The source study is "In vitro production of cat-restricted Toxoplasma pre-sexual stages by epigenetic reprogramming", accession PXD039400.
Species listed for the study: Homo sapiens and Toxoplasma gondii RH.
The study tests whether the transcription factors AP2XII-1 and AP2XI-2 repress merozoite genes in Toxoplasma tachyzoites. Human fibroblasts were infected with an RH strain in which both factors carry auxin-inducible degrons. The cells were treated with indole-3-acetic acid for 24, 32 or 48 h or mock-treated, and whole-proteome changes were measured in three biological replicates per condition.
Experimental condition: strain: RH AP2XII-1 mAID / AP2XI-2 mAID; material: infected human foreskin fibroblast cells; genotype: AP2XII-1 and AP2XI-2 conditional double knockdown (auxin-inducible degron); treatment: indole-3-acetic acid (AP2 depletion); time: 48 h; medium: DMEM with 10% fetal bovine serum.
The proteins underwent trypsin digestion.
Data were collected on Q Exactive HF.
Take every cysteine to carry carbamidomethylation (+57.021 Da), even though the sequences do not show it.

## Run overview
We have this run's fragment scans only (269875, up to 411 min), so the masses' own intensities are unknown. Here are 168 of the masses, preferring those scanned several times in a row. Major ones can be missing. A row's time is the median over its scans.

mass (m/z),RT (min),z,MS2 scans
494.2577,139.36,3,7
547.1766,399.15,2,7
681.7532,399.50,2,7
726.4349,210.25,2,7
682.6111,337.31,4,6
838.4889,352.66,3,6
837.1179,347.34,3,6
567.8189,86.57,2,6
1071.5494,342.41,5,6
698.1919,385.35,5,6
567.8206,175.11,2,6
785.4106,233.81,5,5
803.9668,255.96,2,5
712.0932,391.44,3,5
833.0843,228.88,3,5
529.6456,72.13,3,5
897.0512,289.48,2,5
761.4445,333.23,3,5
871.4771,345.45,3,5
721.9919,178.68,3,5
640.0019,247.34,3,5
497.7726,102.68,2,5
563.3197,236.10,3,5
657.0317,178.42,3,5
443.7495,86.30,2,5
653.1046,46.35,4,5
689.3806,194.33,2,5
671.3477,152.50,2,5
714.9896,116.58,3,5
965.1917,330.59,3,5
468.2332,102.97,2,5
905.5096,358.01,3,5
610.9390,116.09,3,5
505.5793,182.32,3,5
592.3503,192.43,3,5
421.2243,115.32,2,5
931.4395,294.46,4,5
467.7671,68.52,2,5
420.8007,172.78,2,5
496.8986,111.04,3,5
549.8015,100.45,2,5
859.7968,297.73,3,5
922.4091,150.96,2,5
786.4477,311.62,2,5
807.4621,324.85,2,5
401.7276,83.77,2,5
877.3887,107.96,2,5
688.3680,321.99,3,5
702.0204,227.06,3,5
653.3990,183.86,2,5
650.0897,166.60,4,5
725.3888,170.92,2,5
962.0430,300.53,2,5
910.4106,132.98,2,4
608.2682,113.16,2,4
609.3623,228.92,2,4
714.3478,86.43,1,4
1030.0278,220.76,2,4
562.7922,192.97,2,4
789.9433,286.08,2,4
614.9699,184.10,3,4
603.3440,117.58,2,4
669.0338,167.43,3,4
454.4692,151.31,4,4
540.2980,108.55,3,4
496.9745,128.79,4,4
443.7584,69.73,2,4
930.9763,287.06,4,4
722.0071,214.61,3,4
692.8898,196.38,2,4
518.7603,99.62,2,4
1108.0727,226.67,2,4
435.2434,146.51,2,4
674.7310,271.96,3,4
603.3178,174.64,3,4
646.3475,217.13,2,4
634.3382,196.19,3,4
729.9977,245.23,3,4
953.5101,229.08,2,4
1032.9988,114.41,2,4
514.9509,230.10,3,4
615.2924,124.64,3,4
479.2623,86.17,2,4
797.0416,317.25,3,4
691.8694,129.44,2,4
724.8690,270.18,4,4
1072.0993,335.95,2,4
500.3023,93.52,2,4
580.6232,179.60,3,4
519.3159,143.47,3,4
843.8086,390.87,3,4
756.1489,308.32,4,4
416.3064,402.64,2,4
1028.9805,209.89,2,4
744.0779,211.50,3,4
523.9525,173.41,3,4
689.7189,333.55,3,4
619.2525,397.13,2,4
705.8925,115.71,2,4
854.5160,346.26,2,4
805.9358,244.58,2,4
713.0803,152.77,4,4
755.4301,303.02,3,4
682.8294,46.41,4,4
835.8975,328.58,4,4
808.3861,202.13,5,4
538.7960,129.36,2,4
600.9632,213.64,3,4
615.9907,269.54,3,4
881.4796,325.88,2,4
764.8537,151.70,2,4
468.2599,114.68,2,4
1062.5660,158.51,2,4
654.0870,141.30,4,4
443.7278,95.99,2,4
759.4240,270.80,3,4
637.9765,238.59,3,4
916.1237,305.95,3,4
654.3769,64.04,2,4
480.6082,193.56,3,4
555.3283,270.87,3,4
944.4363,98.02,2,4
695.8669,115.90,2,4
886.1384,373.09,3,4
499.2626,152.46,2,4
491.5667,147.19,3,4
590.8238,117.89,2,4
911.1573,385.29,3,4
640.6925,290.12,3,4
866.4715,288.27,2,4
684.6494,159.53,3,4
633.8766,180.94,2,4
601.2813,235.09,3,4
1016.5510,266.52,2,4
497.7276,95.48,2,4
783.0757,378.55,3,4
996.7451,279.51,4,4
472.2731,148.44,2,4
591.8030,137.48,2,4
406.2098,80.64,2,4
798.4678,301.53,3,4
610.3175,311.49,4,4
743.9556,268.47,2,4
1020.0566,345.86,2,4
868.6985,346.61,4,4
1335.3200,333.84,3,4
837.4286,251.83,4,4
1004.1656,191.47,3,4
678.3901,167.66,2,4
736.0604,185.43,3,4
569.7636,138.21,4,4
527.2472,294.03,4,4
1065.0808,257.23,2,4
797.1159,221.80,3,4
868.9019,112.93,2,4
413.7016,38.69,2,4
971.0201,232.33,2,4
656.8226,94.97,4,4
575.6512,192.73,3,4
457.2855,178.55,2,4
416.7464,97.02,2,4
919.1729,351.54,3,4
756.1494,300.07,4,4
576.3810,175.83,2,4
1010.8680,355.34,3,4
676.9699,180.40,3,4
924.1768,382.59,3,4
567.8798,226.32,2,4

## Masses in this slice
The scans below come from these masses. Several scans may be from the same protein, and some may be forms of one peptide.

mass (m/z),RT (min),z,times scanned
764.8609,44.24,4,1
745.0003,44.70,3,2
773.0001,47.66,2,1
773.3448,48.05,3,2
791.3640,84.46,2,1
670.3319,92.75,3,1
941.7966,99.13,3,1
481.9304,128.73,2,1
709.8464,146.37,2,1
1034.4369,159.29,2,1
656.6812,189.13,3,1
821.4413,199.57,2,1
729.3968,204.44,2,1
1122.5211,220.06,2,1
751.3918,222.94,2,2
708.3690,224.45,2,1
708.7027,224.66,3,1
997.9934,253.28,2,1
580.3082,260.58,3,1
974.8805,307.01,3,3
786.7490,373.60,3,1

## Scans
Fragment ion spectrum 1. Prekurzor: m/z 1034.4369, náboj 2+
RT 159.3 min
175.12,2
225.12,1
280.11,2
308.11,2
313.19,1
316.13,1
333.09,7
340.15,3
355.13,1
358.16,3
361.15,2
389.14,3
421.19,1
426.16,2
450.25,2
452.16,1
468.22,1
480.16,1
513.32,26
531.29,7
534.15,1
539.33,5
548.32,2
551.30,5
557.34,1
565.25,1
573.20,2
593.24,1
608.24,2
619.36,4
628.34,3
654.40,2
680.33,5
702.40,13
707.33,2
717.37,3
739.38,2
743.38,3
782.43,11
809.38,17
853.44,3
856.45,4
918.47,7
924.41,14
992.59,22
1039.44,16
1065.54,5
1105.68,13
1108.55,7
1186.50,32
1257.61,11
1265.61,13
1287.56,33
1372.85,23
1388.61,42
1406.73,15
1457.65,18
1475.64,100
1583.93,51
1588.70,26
Top candidate: GDCFLSTTFDDEETFQR
Match probability: 0.99
Protein: MYND finger domain-containing protein (BN1205_094950, B6KAF3, Toxoplasma gondii)
Assigned peaks: 1475.64 -> y12, 1388.61 -> y11, 1287.56 -> y10, 1186.50 -> y9, 1588.70 -> y13, 809.38 -> y6, 1039.44 -> y8, 924.41 -> y7, 333.09 -> b3, 551.30 -> y4, 680.33 -> y5, 280.11 -> int. CF-CO, 175.12 -> y1, 450.25 -> y3, 308.11 -> int. CF, 565.25 -> a5, 480.16 -> b4, 452.16 -> a4, 421.19 -> int. CFL, 593.24 -> b5

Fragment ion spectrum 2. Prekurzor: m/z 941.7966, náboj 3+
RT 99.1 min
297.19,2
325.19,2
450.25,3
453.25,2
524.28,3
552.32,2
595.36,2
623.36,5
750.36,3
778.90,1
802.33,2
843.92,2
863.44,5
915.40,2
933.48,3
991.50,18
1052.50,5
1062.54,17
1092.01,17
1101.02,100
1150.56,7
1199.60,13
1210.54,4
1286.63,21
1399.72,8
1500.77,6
Top candidate: APGVAQVPGSGSEGETISHAGALQGDFQR
Match probability: 0.99
Protein: Transmembrane protein (BN1205_057840, A0A0F7UTD4, Toxoplasma gondii)
Assigned peaks: 1101.02 -> y22 2+, 1286.63 -> y12, 991.50 -> y9, 1092.01 -> y22-H2O 2+, 1062.54 -> y10, 1199.60 -> y11, 1399.72 -> y13, 1150.56 -> y23 2+, 1500.77 -> y14, 1052.50 -> y21 2+, 863.44 -> y7, 623.36 -> b7, 524.28 -> b6, 450.25 -> y3, 750.36 -> y6, 325.19 -> b4, 595.36 -> a7, 297.19 -> a4, 552.32 -> int. PGVAQV, 843.92 -> y16 2+, 453.25 -> int. PGVAQ

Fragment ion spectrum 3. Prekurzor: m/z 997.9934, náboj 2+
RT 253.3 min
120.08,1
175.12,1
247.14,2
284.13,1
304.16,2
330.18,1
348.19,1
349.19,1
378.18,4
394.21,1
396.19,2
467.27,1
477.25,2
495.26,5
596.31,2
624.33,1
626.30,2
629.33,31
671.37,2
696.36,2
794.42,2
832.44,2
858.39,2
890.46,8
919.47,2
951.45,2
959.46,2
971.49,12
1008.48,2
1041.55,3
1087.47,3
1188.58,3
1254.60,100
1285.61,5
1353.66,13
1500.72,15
Top candidate: FTFVFVPADINDPVEER
Match probability: 0.90
Protein: MYND finger domain-containing protein (BN1205_094950, B6KAF3, Toxoplasma gondii)
Assigned peaks: 1254.60 -> y11, 629.33 -> y5, 1500.72 -> y13, 1353.66 -> y12, 971.49 -> y8, 495.26 -> b4, 378.18 -> b3-H2O, 858.39 -> y7, 396.19 -> b3, 247.14 -> int. FV, 477.25 -> b4-H2O, 304.16 -> y2, 467.27 -> a4, 624.33 -> b5-H2O, 120.08 -> imm. F, 175.12 -> y1, 330.18 -> int. TFV-H2O, 348.19 -> int. TFV, 394.21 -> int. FVF

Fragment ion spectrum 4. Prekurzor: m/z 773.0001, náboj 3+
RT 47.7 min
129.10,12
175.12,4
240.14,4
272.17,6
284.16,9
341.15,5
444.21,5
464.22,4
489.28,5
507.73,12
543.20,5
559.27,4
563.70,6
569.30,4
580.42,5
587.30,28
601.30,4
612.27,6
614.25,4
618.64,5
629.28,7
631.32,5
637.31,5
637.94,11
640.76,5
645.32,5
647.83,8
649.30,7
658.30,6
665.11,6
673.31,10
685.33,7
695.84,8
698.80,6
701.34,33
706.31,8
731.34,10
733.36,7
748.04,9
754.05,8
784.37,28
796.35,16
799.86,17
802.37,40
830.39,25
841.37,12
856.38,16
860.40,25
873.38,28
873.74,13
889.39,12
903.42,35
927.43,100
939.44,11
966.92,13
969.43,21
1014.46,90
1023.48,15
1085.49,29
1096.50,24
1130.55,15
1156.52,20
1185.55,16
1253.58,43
Top candidate: QCGNCGKEEPAASPENPSPMR at M+1
Match probability: 0.80
Competing matches: another sequence or form (0.20)
Protein: MYND finger domain-containing protein (BN1205_094950, B6KAF3, Toxoplasma gondii), if the peptide is right
Assigned peaks: 927.43 -> y8, 1014.46 -> y9, 1253.58 -> y12, 701.34 -> y6, 1085.49 -> y10, 587.30 -> y5, 830.39 -> y7, 1156.52 -> y11, 507.73 -> y9 2+, 569.30 -> y5-H2O, 464.22 -> y8 2+, 175.12 -> y1, 240.14 -> int. PAA

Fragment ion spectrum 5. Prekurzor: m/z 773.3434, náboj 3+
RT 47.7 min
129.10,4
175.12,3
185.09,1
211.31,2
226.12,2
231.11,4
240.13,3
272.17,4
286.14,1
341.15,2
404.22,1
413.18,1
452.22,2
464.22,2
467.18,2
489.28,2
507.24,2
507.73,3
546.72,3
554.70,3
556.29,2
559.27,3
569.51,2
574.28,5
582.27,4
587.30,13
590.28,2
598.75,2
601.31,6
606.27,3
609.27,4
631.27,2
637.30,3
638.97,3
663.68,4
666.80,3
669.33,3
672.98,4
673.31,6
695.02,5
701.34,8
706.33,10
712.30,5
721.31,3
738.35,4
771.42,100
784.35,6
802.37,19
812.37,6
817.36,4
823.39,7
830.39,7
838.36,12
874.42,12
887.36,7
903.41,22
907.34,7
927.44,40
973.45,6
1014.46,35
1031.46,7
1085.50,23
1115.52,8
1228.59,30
Top candidate: QCGNCGKEEPAASPENPSPMR at M+2
Match probability: 0.80
Competing matches: another sequence or form (0.20)
Protein: MYND finger domain-containing protein (BN1205_094950, B6KAF3, Toxoplasma gondii), if the peptide is right
Assigned peaks: 927.44 -> y8, 1014.46 -> y9, 1085.50 -> y10, 587.30 -> y5, 701.34 -> y6, 830.39 -> y7, 812.37 -> y7-H2O, 507.73 -> y9 2+, 175.12 -> y1, 240.13 -> int. PAA, 341.15 -> int. PEN, 464.22 -> y8 2+

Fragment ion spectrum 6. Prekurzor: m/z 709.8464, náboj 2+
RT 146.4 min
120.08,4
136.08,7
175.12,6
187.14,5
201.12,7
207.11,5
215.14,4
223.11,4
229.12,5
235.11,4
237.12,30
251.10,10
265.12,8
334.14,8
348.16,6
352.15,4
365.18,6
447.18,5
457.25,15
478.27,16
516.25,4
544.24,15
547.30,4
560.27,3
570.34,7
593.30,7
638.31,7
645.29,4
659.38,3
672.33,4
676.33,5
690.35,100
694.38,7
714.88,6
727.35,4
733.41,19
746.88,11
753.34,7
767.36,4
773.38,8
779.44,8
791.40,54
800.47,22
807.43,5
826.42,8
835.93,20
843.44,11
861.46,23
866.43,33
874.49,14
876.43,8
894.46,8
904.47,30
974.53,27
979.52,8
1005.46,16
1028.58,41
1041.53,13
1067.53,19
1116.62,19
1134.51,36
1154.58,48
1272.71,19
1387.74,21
Top candidate: TYSYLTPDLW[+31.9898]K
Match probability: 0.90
Protein: Small ribosomal subunit protein uS5 (RPS2, P15880, Homo sapiens)
Assigned peaks: 690.35 -> y5, 791.40 -> y6, 1154.58 -> y9, 237.12 -> a2, 904.47 -> y7, 478.27 -> y3, 544.24 -> int. PDLW[+31.9898], 334.14 -> b3-H2O, 265.12 -> b2, 593.30 -> y4, 136.08 -> imm. Y, 348.16 -> y2-NH3, 365.18 -> y2, 672.33 -> y5-H2O, 352.15 -> b3

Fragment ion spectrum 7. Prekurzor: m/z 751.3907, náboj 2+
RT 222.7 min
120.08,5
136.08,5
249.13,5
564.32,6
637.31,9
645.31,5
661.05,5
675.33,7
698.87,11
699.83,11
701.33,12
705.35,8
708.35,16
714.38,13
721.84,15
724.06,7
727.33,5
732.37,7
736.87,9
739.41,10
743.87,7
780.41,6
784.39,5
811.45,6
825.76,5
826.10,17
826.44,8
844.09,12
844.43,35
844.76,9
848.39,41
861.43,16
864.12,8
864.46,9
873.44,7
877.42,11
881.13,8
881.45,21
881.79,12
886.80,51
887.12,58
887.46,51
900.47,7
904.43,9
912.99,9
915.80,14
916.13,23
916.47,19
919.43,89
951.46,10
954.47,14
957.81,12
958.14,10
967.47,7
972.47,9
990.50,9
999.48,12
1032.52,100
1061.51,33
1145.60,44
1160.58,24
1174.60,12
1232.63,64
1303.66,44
Top candidate: TPASLLAFYEAYR
Match probability: 0.99
Protein: ATPase, AAA family domain-containing protein (BN1205_061770, V5B586, Toxoplasma gondii)
Assigned peaks: 1032.52 -> y8, 919.43 -> y7, 1232.63 -> y10, 1145.60 -> y9, 1303.66 -> y11, 848.39 -> y6, 136.08 -> imm. Y, 120.08 -> imm. F

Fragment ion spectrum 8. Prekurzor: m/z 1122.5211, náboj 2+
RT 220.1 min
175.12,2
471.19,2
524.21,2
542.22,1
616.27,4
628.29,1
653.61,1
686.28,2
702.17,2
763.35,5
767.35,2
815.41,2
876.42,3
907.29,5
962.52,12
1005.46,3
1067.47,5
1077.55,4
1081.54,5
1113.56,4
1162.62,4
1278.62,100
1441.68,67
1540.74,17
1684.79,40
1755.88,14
Top candidate: AGTDGSAGSVYPTGFIFYYDR
Match probability: 0.90
Protein: Transmembrane protein (BN1205_057840, A0A0F7UTD4, Toxoplasma gondii)
Assigned peaks: 1278.62 -> y10, 1441.68 -> y11, 1684.79 -> y14, 1540.74 -> y12, 763.35 -> y5, 616.27 -> y4, 876.42 -> y6, 471.19 -> b6-H2O, 686.28 -> b9-H2O, 175.12 -> y1, 542.22 -> b7-H2O

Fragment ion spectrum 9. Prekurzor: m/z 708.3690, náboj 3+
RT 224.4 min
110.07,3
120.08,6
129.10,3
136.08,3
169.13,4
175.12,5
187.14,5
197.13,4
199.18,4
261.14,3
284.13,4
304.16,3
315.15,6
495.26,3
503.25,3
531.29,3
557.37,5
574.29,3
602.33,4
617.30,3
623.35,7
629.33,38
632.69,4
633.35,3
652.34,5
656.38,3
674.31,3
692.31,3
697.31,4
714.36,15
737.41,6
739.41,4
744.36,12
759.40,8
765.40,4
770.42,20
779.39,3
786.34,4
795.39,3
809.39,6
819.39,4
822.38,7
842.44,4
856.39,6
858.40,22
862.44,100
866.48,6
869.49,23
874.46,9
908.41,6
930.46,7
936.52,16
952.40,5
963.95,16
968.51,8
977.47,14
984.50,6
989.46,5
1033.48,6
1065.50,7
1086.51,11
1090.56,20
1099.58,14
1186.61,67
Compared with scan 3, the neutral mass is about 128.11 Da heavier. Recurring here: that scan's y1, y2, y5 and y7.
Top candidate: KFTFVFVPADINDPVEER
Match probability: 0.99
Protein: MYND finger domain-containing protein (BN1205_094950, B6KAF3, Toxoplasma gondii)
Assigned peaks: 629.33 -> y5, 869.49 -> b7, 858.40 -> y7, 770.42 -> b6, 744.36 -> y6, 1086.51 -> y9, 623.35 -> b5, 120.08 -> imm. F, 175.12 -> y1, 284.13 -> int. PAD, 304.16 -> y2, 633.35 -> b11 2+

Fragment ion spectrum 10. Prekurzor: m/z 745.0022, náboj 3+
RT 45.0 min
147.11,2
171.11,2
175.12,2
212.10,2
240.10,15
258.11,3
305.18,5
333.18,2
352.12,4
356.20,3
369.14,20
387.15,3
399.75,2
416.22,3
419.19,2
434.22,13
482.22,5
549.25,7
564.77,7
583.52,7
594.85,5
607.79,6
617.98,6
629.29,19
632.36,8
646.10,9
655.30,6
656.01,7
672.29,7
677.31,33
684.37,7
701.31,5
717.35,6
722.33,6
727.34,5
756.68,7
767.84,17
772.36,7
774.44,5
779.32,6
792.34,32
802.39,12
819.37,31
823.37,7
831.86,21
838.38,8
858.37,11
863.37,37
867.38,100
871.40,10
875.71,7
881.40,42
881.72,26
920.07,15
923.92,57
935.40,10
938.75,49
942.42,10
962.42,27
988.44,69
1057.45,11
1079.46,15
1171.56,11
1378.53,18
Top candidate: EQELAQRPSDSEADGADEGTK
Match probability: 0.99
Protein: Putative mitochondrial inner membrane translocase TIM44 (TGRH88_047140, A0A7J6K0S1, Toxoplasma gondii)
Assigned peaks: 867.38 -> y17 2+, 988.44 -> y19 2+, 923.92 -> y18 2+, 863.37 -> y9, 677.31 -> y7, 792.34 -> y8, 831.86 -> y16 2+, 369.14 -> b3-H2O, 767.84 -> y15 2+, 1079.46 -> y11, 240.10 -> b2-H2O, 434.22 -> y4, 858.37 -> y17-H2O 2+, 549.25 -> y5, 482.22 -> b4-H2O, 305.18 -> y3, 416.22 -> y4-H2O, 387.15 -> b3, 258.11 -> b2, 147.11 -> y1

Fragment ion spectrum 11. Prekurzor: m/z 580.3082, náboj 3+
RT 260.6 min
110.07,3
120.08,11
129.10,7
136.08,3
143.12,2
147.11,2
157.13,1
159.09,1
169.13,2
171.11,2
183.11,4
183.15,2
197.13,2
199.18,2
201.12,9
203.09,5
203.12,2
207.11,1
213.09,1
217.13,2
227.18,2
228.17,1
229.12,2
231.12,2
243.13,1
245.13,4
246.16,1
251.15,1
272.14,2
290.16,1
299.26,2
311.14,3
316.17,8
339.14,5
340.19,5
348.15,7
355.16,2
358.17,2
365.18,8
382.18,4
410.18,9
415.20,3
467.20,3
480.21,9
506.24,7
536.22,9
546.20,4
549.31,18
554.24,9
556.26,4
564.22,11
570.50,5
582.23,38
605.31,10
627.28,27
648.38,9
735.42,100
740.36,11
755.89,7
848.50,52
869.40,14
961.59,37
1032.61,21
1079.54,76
Top candidate: EVFGVKPLEIFDW[+31.9898]K
Match probability: 0.90
Protein: Transmembrane protein (BN1205_057840, A0A0F7UTD4, Toxoplasma gondii)
Assigned peaks: 1079.54 -> y8, 627.28 -> y4, 869.40 -> y6, 120.08 -> imm. F, 740.36 -> y5, 201.12 -> a2, 480.21 -> y3, 365.18 -> y2, 348.15 -> y2-NH3, 129.10 -> y1-H2O, 340.19 -> int. PLE, 415.20 -> b4-H2O, 229.12 -> b2, 147.11 -> y1, 358.17 -> b3-H2O, 159.09 -> imm. W

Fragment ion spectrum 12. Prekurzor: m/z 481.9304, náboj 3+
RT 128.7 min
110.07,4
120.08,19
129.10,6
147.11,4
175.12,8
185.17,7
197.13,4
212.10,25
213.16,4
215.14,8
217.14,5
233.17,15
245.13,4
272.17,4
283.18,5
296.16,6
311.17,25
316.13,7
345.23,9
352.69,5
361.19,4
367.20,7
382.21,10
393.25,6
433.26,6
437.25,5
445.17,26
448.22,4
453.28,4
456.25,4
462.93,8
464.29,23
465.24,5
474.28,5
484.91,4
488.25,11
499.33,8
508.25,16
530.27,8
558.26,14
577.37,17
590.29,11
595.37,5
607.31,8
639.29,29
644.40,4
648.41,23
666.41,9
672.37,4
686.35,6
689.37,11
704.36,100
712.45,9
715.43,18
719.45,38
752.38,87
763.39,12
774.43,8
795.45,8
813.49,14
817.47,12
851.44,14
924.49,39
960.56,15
Top candidate: EWPAFTNVVKPR
Match probability: 0.90
Protein: Transmembrane protein (BN1205_057840, A0A0F7UTD4, Toxoplasma gondii)
Assigned peaks: 120.08 -> imm. F, 960.56 -> y8, 813.49 -> y7, 712.45 -> y6, 175.12 -> y1, 499.33 -> y4, 316.13 -> b2, 272.17 -> y2
Looks chimeric with: ELAAIAFVK/2 at m/z 481.29, with 147.11 -> y1, 393.25 -> y3, 464.29 -> y4, 577.37 -> y5, 719.45 -> y7

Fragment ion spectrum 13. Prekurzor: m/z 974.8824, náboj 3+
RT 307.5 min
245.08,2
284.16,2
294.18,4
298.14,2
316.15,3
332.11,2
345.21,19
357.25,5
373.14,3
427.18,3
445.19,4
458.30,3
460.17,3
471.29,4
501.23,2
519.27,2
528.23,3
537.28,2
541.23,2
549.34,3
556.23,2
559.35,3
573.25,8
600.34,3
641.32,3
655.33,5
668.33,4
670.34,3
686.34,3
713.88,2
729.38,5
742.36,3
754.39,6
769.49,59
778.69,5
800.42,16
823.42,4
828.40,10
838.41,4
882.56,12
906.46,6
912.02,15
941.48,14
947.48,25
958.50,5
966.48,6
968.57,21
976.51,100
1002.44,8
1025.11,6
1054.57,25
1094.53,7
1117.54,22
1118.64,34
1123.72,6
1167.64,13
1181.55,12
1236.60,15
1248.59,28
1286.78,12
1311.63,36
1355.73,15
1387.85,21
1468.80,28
Top candidate: LSDEQLSTLIGIQHTYQIIPLTLPTK
Match probability: 0.99
Protein: MYND finger domain-containing protein (BN1205_094950, B6KAF3, Toxoplasma gondii)
Assigned peaks: 769.49 -> y7, 968.57 -> y17 2+, 345.21 -> y3, 912.02 -> y16 2+, 1286.78 -> y11, 882.56 -> y8, 573.25 -> b5, 1025.11 -> y18 2+, 1123.72 -> y10, 445.19 -> b4, 668.33 -> b6-H2O, 460.17 -> int. SDEQ, 373.14 -> int. DEQ, 458.30 -> y4, 686.34 -> b6, 559.35 -> y5, 427.18 -> b4-H2O, 316.15 -> b3, 298.14 -> b3-H2O, 332.11 -> int. SDE, 556.23 -> b5-NH3
Looks chimeric with: DSAGNIQCRPIVSTIMSM[+15.9949]FAEENPLK/3 at m/z 975.47, with 357.25 -> y3, 471.29 -> y4, 600.34 -> y5, 729.38 -> y6, 800.42 -> y7, 947.48 -> y8, 1002.44 -> b9, 1181.55 -> y10

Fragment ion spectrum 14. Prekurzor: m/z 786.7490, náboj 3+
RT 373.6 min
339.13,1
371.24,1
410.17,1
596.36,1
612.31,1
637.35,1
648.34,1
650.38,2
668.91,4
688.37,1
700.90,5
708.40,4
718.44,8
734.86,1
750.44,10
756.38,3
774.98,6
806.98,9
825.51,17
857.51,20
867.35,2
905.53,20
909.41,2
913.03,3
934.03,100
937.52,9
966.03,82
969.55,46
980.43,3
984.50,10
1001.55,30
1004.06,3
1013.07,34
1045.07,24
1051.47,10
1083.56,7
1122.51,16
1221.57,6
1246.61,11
Top candidate: DGPSAGCTIVTALLSLAM[+15.9949]GRPVR
Match probability: 0.90
Protein: Lon protease homolog, mitochondrial (LONP1, P36776, Homo sapiens)
Assigned peaks: 934.03 -> y18-CH4SO 2+, 966.03 -> y18 2+, 969.55 -> y19-CH4SO 2+, 1013.07 -> y20-CH4SO 2+, 1001.55 -> y19 2+, 1045.07 -> y20 2+, 857.51 -> y16 2+, 905.53 -> y17-CH4SO 2+, 825.51 -> y16-CH4SO 2+, 750.44 -> y14 2+, 937.52 -> y17 2+, 806.98 -> y15 2+, 718.44 -> y14-CH4SO 2+, 1083.56 -> b22-H2O 2+, 774.98 -> y15-CH4SO 2+, 700.90 -> y13 2+, 668.91 -> y13-CH4SO 2+, 650.38 -> y12 2+, 410.17 -> b5-H2O, 339.13 -> b4-H2O, 371.24 -> y3
Looks chimeric with: ILDEHADDAAAVLLVFAQYVEVCHALQK/4 at m/z 785.41, with 596.36 -> y5, 756.38 -> y6, 980.43 -> b9, 984.50 -> y8, 1051.47 -> b10, 1122.51 -> b11, 1221.57 -> b12

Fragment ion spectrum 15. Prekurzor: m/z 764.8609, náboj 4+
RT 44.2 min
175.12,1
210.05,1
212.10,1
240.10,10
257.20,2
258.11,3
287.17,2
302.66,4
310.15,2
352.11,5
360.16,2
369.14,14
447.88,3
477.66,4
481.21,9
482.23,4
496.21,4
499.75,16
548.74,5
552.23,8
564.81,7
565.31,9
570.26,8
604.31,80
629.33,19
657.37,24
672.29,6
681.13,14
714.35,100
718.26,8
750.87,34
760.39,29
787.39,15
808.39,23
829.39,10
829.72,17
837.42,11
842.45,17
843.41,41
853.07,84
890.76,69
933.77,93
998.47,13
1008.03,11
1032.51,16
Top candidate: EQELAQRPSDSEADGADEGTKKPQGAGER
Match probability: 0.90
Protein: Putative mitochondrial inner membrane translocase TIM44 (TGRH88_047140, A0A7J6K0S1, Toxoplasma gondii)
Assigned peaks: 714.35 -> y7, 933.77 -> y27 3+, 853.07 -> y25 3+, 890.76 -> y26 3+, 750.87 -> y15 2+, 808.39 -> y16 2+, 629.33 -> y12 2+, 842.45 -> y8, 369.14 -> b3-H2O, 837.42 -> b7-H2O, 240.10 -> b2-H2O, 829.39 -> y24 3+, 565.31 -> y11 2+ M+1, 564.81 -> y11 2+, 482.23 -> b4-H2O, 258.11 -> b2, 257.20 -> int. KK, 175.12 -> y1

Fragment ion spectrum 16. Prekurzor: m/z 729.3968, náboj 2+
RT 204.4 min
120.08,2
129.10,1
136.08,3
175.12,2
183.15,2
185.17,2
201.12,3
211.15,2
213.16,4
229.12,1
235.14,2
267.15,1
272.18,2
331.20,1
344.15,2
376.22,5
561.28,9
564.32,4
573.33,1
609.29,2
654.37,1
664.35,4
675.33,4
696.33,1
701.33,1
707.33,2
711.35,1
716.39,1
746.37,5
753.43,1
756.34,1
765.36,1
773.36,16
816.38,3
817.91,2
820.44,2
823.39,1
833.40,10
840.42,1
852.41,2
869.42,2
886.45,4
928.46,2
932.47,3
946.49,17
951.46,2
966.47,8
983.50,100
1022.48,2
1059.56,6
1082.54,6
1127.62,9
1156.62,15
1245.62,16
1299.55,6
Top candidate: LVYVPLPDWEAR
Match probability: 0.99
Protein: ATPase, AAA family domain-containing protein (BN1205_061770, V5B586, Toxoplasma gondii)
Assigned peaks: 983.50 -> y8, 1245.62 -> y10, 773.36 -> y6, 561.28 -> y4, 966.47 -> y8-NH3, 376.22 -> b3, 213.16 -> b2, 886.45 -> y7, 136.08 -> imm. Y, 185.17 -> a2, 183.15 -> int. PL-CO, 869.42 -> y7-NH3, 175.12 -> y1, 211.15 -> int. PL, 756.34 -> y6-NH3
Looks chimeric with: LWPILSAGEDGLGK/2 at m/z 728.40, with 675.33 -> y7, 746.37 -> y8, 833.40 -> y9, 946.49 -> y10, 1156.62 -> y12

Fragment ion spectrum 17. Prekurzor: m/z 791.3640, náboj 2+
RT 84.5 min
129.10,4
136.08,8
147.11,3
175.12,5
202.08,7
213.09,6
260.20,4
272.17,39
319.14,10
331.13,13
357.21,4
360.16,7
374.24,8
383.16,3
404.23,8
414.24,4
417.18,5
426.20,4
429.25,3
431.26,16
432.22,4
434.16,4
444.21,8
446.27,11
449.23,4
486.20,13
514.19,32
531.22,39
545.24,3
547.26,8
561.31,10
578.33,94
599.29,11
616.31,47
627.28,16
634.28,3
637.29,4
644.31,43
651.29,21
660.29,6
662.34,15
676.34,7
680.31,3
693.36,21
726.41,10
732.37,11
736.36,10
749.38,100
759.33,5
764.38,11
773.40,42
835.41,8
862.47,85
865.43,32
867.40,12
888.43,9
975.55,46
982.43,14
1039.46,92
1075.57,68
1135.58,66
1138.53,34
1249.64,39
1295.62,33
Top candidate: NSELVGDMVYSDPR
Match probability: 0.99
Protein: Transmembrane protein (BN1205_057840, A0A0F7UTD4, Toxoplasma gondii)
Assigned peaks: 1039.46 -> y9, 272.17 -> y2, 1138.53 -> y10, 982.43 -> y8, 331.13 -> b3, 867.40 -> y7, 736.36 -> y6, 444.21 -> b4, 136.08 -> imm. Y, 202.08 -> b2, 175.12 -> y1, 426.20 -> b4-H2O, 637.29 -> y5
Looks chimeric with: IGYSSPLTLSDQSSK/2 at m/z 791.90, with 147.11 -> y1, 449.23 -> y4, 651.29 -> y6, 764.38 -> y7, 865.43 -> y8, 1075.57 -> y10

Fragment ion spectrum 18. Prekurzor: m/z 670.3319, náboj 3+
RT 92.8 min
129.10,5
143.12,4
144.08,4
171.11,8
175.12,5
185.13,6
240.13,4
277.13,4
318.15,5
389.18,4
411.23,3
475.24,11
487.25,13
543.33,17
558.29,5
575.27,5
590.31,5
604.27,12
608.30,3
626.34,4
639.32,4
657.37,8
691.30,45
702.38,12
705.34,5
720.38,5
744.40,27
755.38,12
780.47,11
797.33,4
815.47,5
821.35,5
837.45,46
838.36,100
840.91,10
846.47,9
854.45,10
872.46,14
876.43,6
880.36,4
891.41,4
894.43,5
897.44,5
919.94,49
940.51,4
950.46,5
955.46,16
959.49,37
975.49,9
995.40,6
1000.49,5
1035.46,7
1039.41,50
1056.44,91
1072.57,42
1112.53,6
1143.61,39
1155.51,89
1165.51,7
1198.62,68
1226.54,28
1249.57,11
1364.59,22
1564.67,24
Top candidate: VASATEIFRDDVDDAEKK
Match probability: 0.90
Protein: Putative mitochondrial inner membrane translocase TIM44 (TGRH88_047140, A0A7J6K0S1, Toxoplasma gondii)
Assigned peaks: 919.94 -> y16 2+, 955.46 -> y17 2+, 840.91 -> y14 2+, 876.43 -> y15 2+, 590.31 -> y5, 705.34 -> y6, 129.10 -> y1-H2O, 143.12 -> a2, 240.13 -> b3-H2O

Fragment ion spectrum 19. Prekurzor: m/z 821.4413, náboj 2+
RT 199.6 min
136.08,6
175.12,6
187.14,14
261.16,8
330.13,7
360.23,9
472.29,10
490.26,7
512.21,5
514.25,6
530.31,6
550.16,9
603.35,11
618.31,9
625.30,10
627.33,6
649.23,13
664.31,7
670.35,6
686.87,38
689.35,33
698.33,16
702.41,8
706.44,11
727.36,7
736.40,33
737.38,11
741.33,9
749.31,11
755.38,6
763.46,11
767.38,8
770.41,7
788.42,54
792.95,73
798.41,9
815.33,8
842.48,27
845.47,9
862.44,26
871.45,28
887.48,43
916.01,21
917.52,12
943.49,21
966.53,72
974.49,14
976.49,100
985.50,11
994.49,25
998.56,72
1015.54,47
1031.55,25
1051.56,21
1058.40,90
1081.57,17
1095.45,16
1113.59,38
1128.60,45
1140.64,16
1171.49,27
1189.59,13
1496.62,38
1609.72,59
Top candidate: ALAEEIQVVAEEVNK
Match probability: 0.99
Protein: ATPase, AAA family domain-containing protein (BN1205_061770, V5B586, Toxoplasma gondii)
Assigned peaks: 788.42 -> y7, 1015.54 -> y9, 1128.60 -> y10, 887.48 -> y8, 689.35 -> y6, 737.38 -> b7-H2O, 618.31 -> y5, 360.23 -> y3, 261.16 -> y2, 770.41 -> y7-H2O, 755.38 -> b7, 627.33 -> b6, 514.25 -> b5

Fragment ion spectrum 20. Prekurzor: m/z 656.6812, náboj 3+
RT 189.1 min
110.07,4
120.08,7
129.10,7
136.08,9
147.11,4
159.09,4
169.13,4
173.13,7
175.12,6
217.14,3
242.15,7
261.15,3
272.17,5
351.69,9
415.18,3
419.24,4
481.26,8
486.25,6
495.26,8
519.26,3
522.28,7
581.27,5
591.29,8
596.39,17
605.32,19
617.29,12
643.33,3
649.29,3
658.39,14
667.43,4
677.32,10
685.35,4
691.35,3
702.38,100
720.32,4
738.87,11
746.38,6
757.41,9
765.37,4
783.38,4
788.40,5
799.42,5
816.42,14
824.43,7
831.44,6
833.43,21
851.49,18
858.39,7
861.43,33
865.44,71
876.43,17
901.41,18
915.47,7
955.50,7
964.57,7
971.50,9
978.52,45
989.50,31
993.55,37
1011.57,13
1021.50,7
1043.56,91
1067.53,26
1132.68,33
Top candidate: HPKPETEGLLYPWMIR at M+1
Match probability: 0.99
Protein: Putative mitochondrial inner membrane translocase TIM44 (TGRH88_047140, A0A7J6K0S1, Toxoplasma gondii)
Assigned peaks: 702.38 -> y5, 865.44 -> y6, 978.52 -> y7, 989.50 -> b9, 605.32 -> y4, 876.43 -> b8, 136.08 -> imm. Y, 971.50 -> b9-H2O, 351.69 -> y5 2+, 481.26 -> y7-NH3 2+, 495.26 -> b9 2+, 915.47 -> y15 2+, 175.12 -> y1, 486.25 -> b9-H2O 2+, 110.07 -> imm. H, 419.24 -> y3, 685.35 -> y5-NH3, 159.09 -> imm. W, 415.18 -> int. PWM

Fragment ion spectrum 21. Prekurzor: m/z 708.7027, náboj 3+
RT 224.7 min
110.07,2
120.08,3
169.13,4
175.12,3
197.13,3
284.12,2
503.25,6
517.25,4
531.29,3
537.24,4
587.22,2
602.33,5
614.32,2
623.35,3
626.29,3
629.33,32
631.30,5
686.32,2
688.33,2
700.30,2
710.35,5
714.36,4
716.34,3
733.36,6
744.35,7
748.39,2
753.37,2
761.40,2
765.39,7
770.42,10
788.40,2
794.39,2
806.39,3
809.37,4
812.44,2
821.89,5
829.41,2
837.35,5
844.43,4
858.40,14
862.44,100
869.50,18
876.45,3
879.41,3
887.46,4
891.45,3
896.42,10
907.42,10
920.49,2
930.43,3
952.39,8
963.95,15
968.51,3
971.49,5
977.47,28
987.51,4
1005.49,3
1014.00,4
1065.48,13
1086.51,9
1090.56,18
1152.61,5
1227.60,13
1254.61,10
Top candidate: KFTFVFVPADINDPVEER at M+1
Match probability: 0.99
Protein: MYND finger domain-containing protein (BN1205_094950, B6KAF3, Toxoplasma gondii)
Assigned peaks: 629.33 -> y5, 869.50 -> b7, 858.40 -> y7, 1254.61 -> y11, 770.42 -> b6, 1086.51 -> y9, 744.35 -> y6, 1152.61 -> b10, 971.49 -> y8, 175.12 -> y1, 623.35 -> b5, 120.08 -> imm. F, 284.12 -> int. PAD

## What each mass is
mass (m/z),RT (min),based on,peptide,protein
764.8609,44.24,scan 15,EQELAQRPSDSEADGADEGTKKPQGAGER,Putative mitochondrial inner membrane translocase TIM44 (A0A7J6K0S1)
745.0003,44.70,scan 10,EQELAQRPSDSEADGADEGTK,Putative mitochondrial inner membrane translocase TIM44 (A0A7J6K0S1)
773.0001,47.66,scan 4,QCGNCGKEEPAASPENPSPMR at M+1 (uncertain),"MYND finger domain-containing protein (B6KAF3), if the peptide is right"
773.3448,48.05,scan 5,QCGNCGKEEPAASPENPSPMR at M+2 (uncertain),"MYND finger domain-containing protein (B6KAF3), if the peptide is right"
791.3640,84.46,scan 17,NSELVGDMVYSDPR,Transmembrane protein (A0A0F7UTD4)
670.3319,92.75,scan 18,VASATEIFRDDVDDAEKK,Putative mitochondrial inner membrane translocase TIM44 (A0A7J6K0S1)
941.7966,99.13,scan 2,APGVAQVPGSGSEGETISHAGALQGDFQR,Transmembrane protein (A0A0F7UTD4)
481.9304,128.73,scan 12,EWPAFTNVVKPR,Transmembrane protein (A0A0F7UTD4)
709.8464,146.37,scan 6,TYSYLTPDLW[+31.9898]K,RPS2
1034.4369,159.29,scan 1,GDCFLSTTFDDEETFQR,MYND finger domain-containing protein (B6KAF3)
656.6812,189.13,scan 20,HPKPETEGLLYPWMIR at M+1,Putative mitochondrial inner membrane translocase TIM44 (A0A7J6K0S1)
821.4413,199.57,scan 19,ALAEEIQVVAEEVNK,"ATPase, AAA family domain-containing protein (V5B586)"
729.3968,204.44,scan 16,LVYVPLPDWEAR,"ATPase, AAA family domain-containing protein (V5B586)"
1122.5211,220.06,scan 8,AGTDGSAGSVYPTGFIFYYDR,Transmembrane protein (A0A0F7UTD4)
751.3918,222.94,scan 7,TPASLLAFYEAYR,"ATPase, AAA family domain-containing protein (V5B586)"
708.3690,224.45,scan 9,KFTFVFVPADINDPVEER,MYND finger domain-containing protein (B6KAF3)
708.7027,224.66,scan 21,KFTFVFVPADINDPVEER at M+1,MYND finger domain-containing protein (B6KAF3)
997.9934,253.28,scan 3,FTFVFVPADINDPVEER,MYND finger domain-containing protein (B6KAF3)
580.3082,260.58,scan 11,EVFGVKPLEIFDW[+31.9898]K,Transmembrane protein (A0A0F7UTD4)
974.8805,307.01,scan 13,LSDEQLSTLIGIQHTYQIIPLTLPTK,MYND finger domain-containing protein (B6KAF3)
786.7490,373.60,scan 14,DGPSAGCTIVTALLSLAM[+15.9949]GRPVR,LONP1

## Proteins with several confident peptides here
- Scans 1, 3, 9, 13 and 21: 4 peptides of MYND finger domain-containing protein (BN1205_094950, B6KAF3, Toxoplasma gondii). These scans cover residues 10-27, 69-94 and 130-146 of its 253 residues. Scans 4 and 5 may belong here too.
- Scans 2, 8, 11, 12 and 17: 5 peptides of Transmembrane protein (BN1205_057840, A0A0F7UTD4, Toxoplasma gondii). These scans cover residues 344-357, 457-470, 506-534, 671-682 and 782-802 of its 810 residues.
- Scans 7, 16 and 19: 3 peptides of ATPase, AAA family domain-containing protein (BN1205_061770, V5B586, Toxoplasma gondii). These scans cover residues 476-490, 1013-1024 and 1231-1243 of its 1254 residues.
- Scans 10, 15, 18 and 20: 4 peptides of Putative mitochondrial inner membrane translocase TIM44 (TGRH88_047140, A0A7J6K0S1, Toxoplasma gondii). These scans cover residues 303-320, 342-370 and 572-587 of its 598 residues.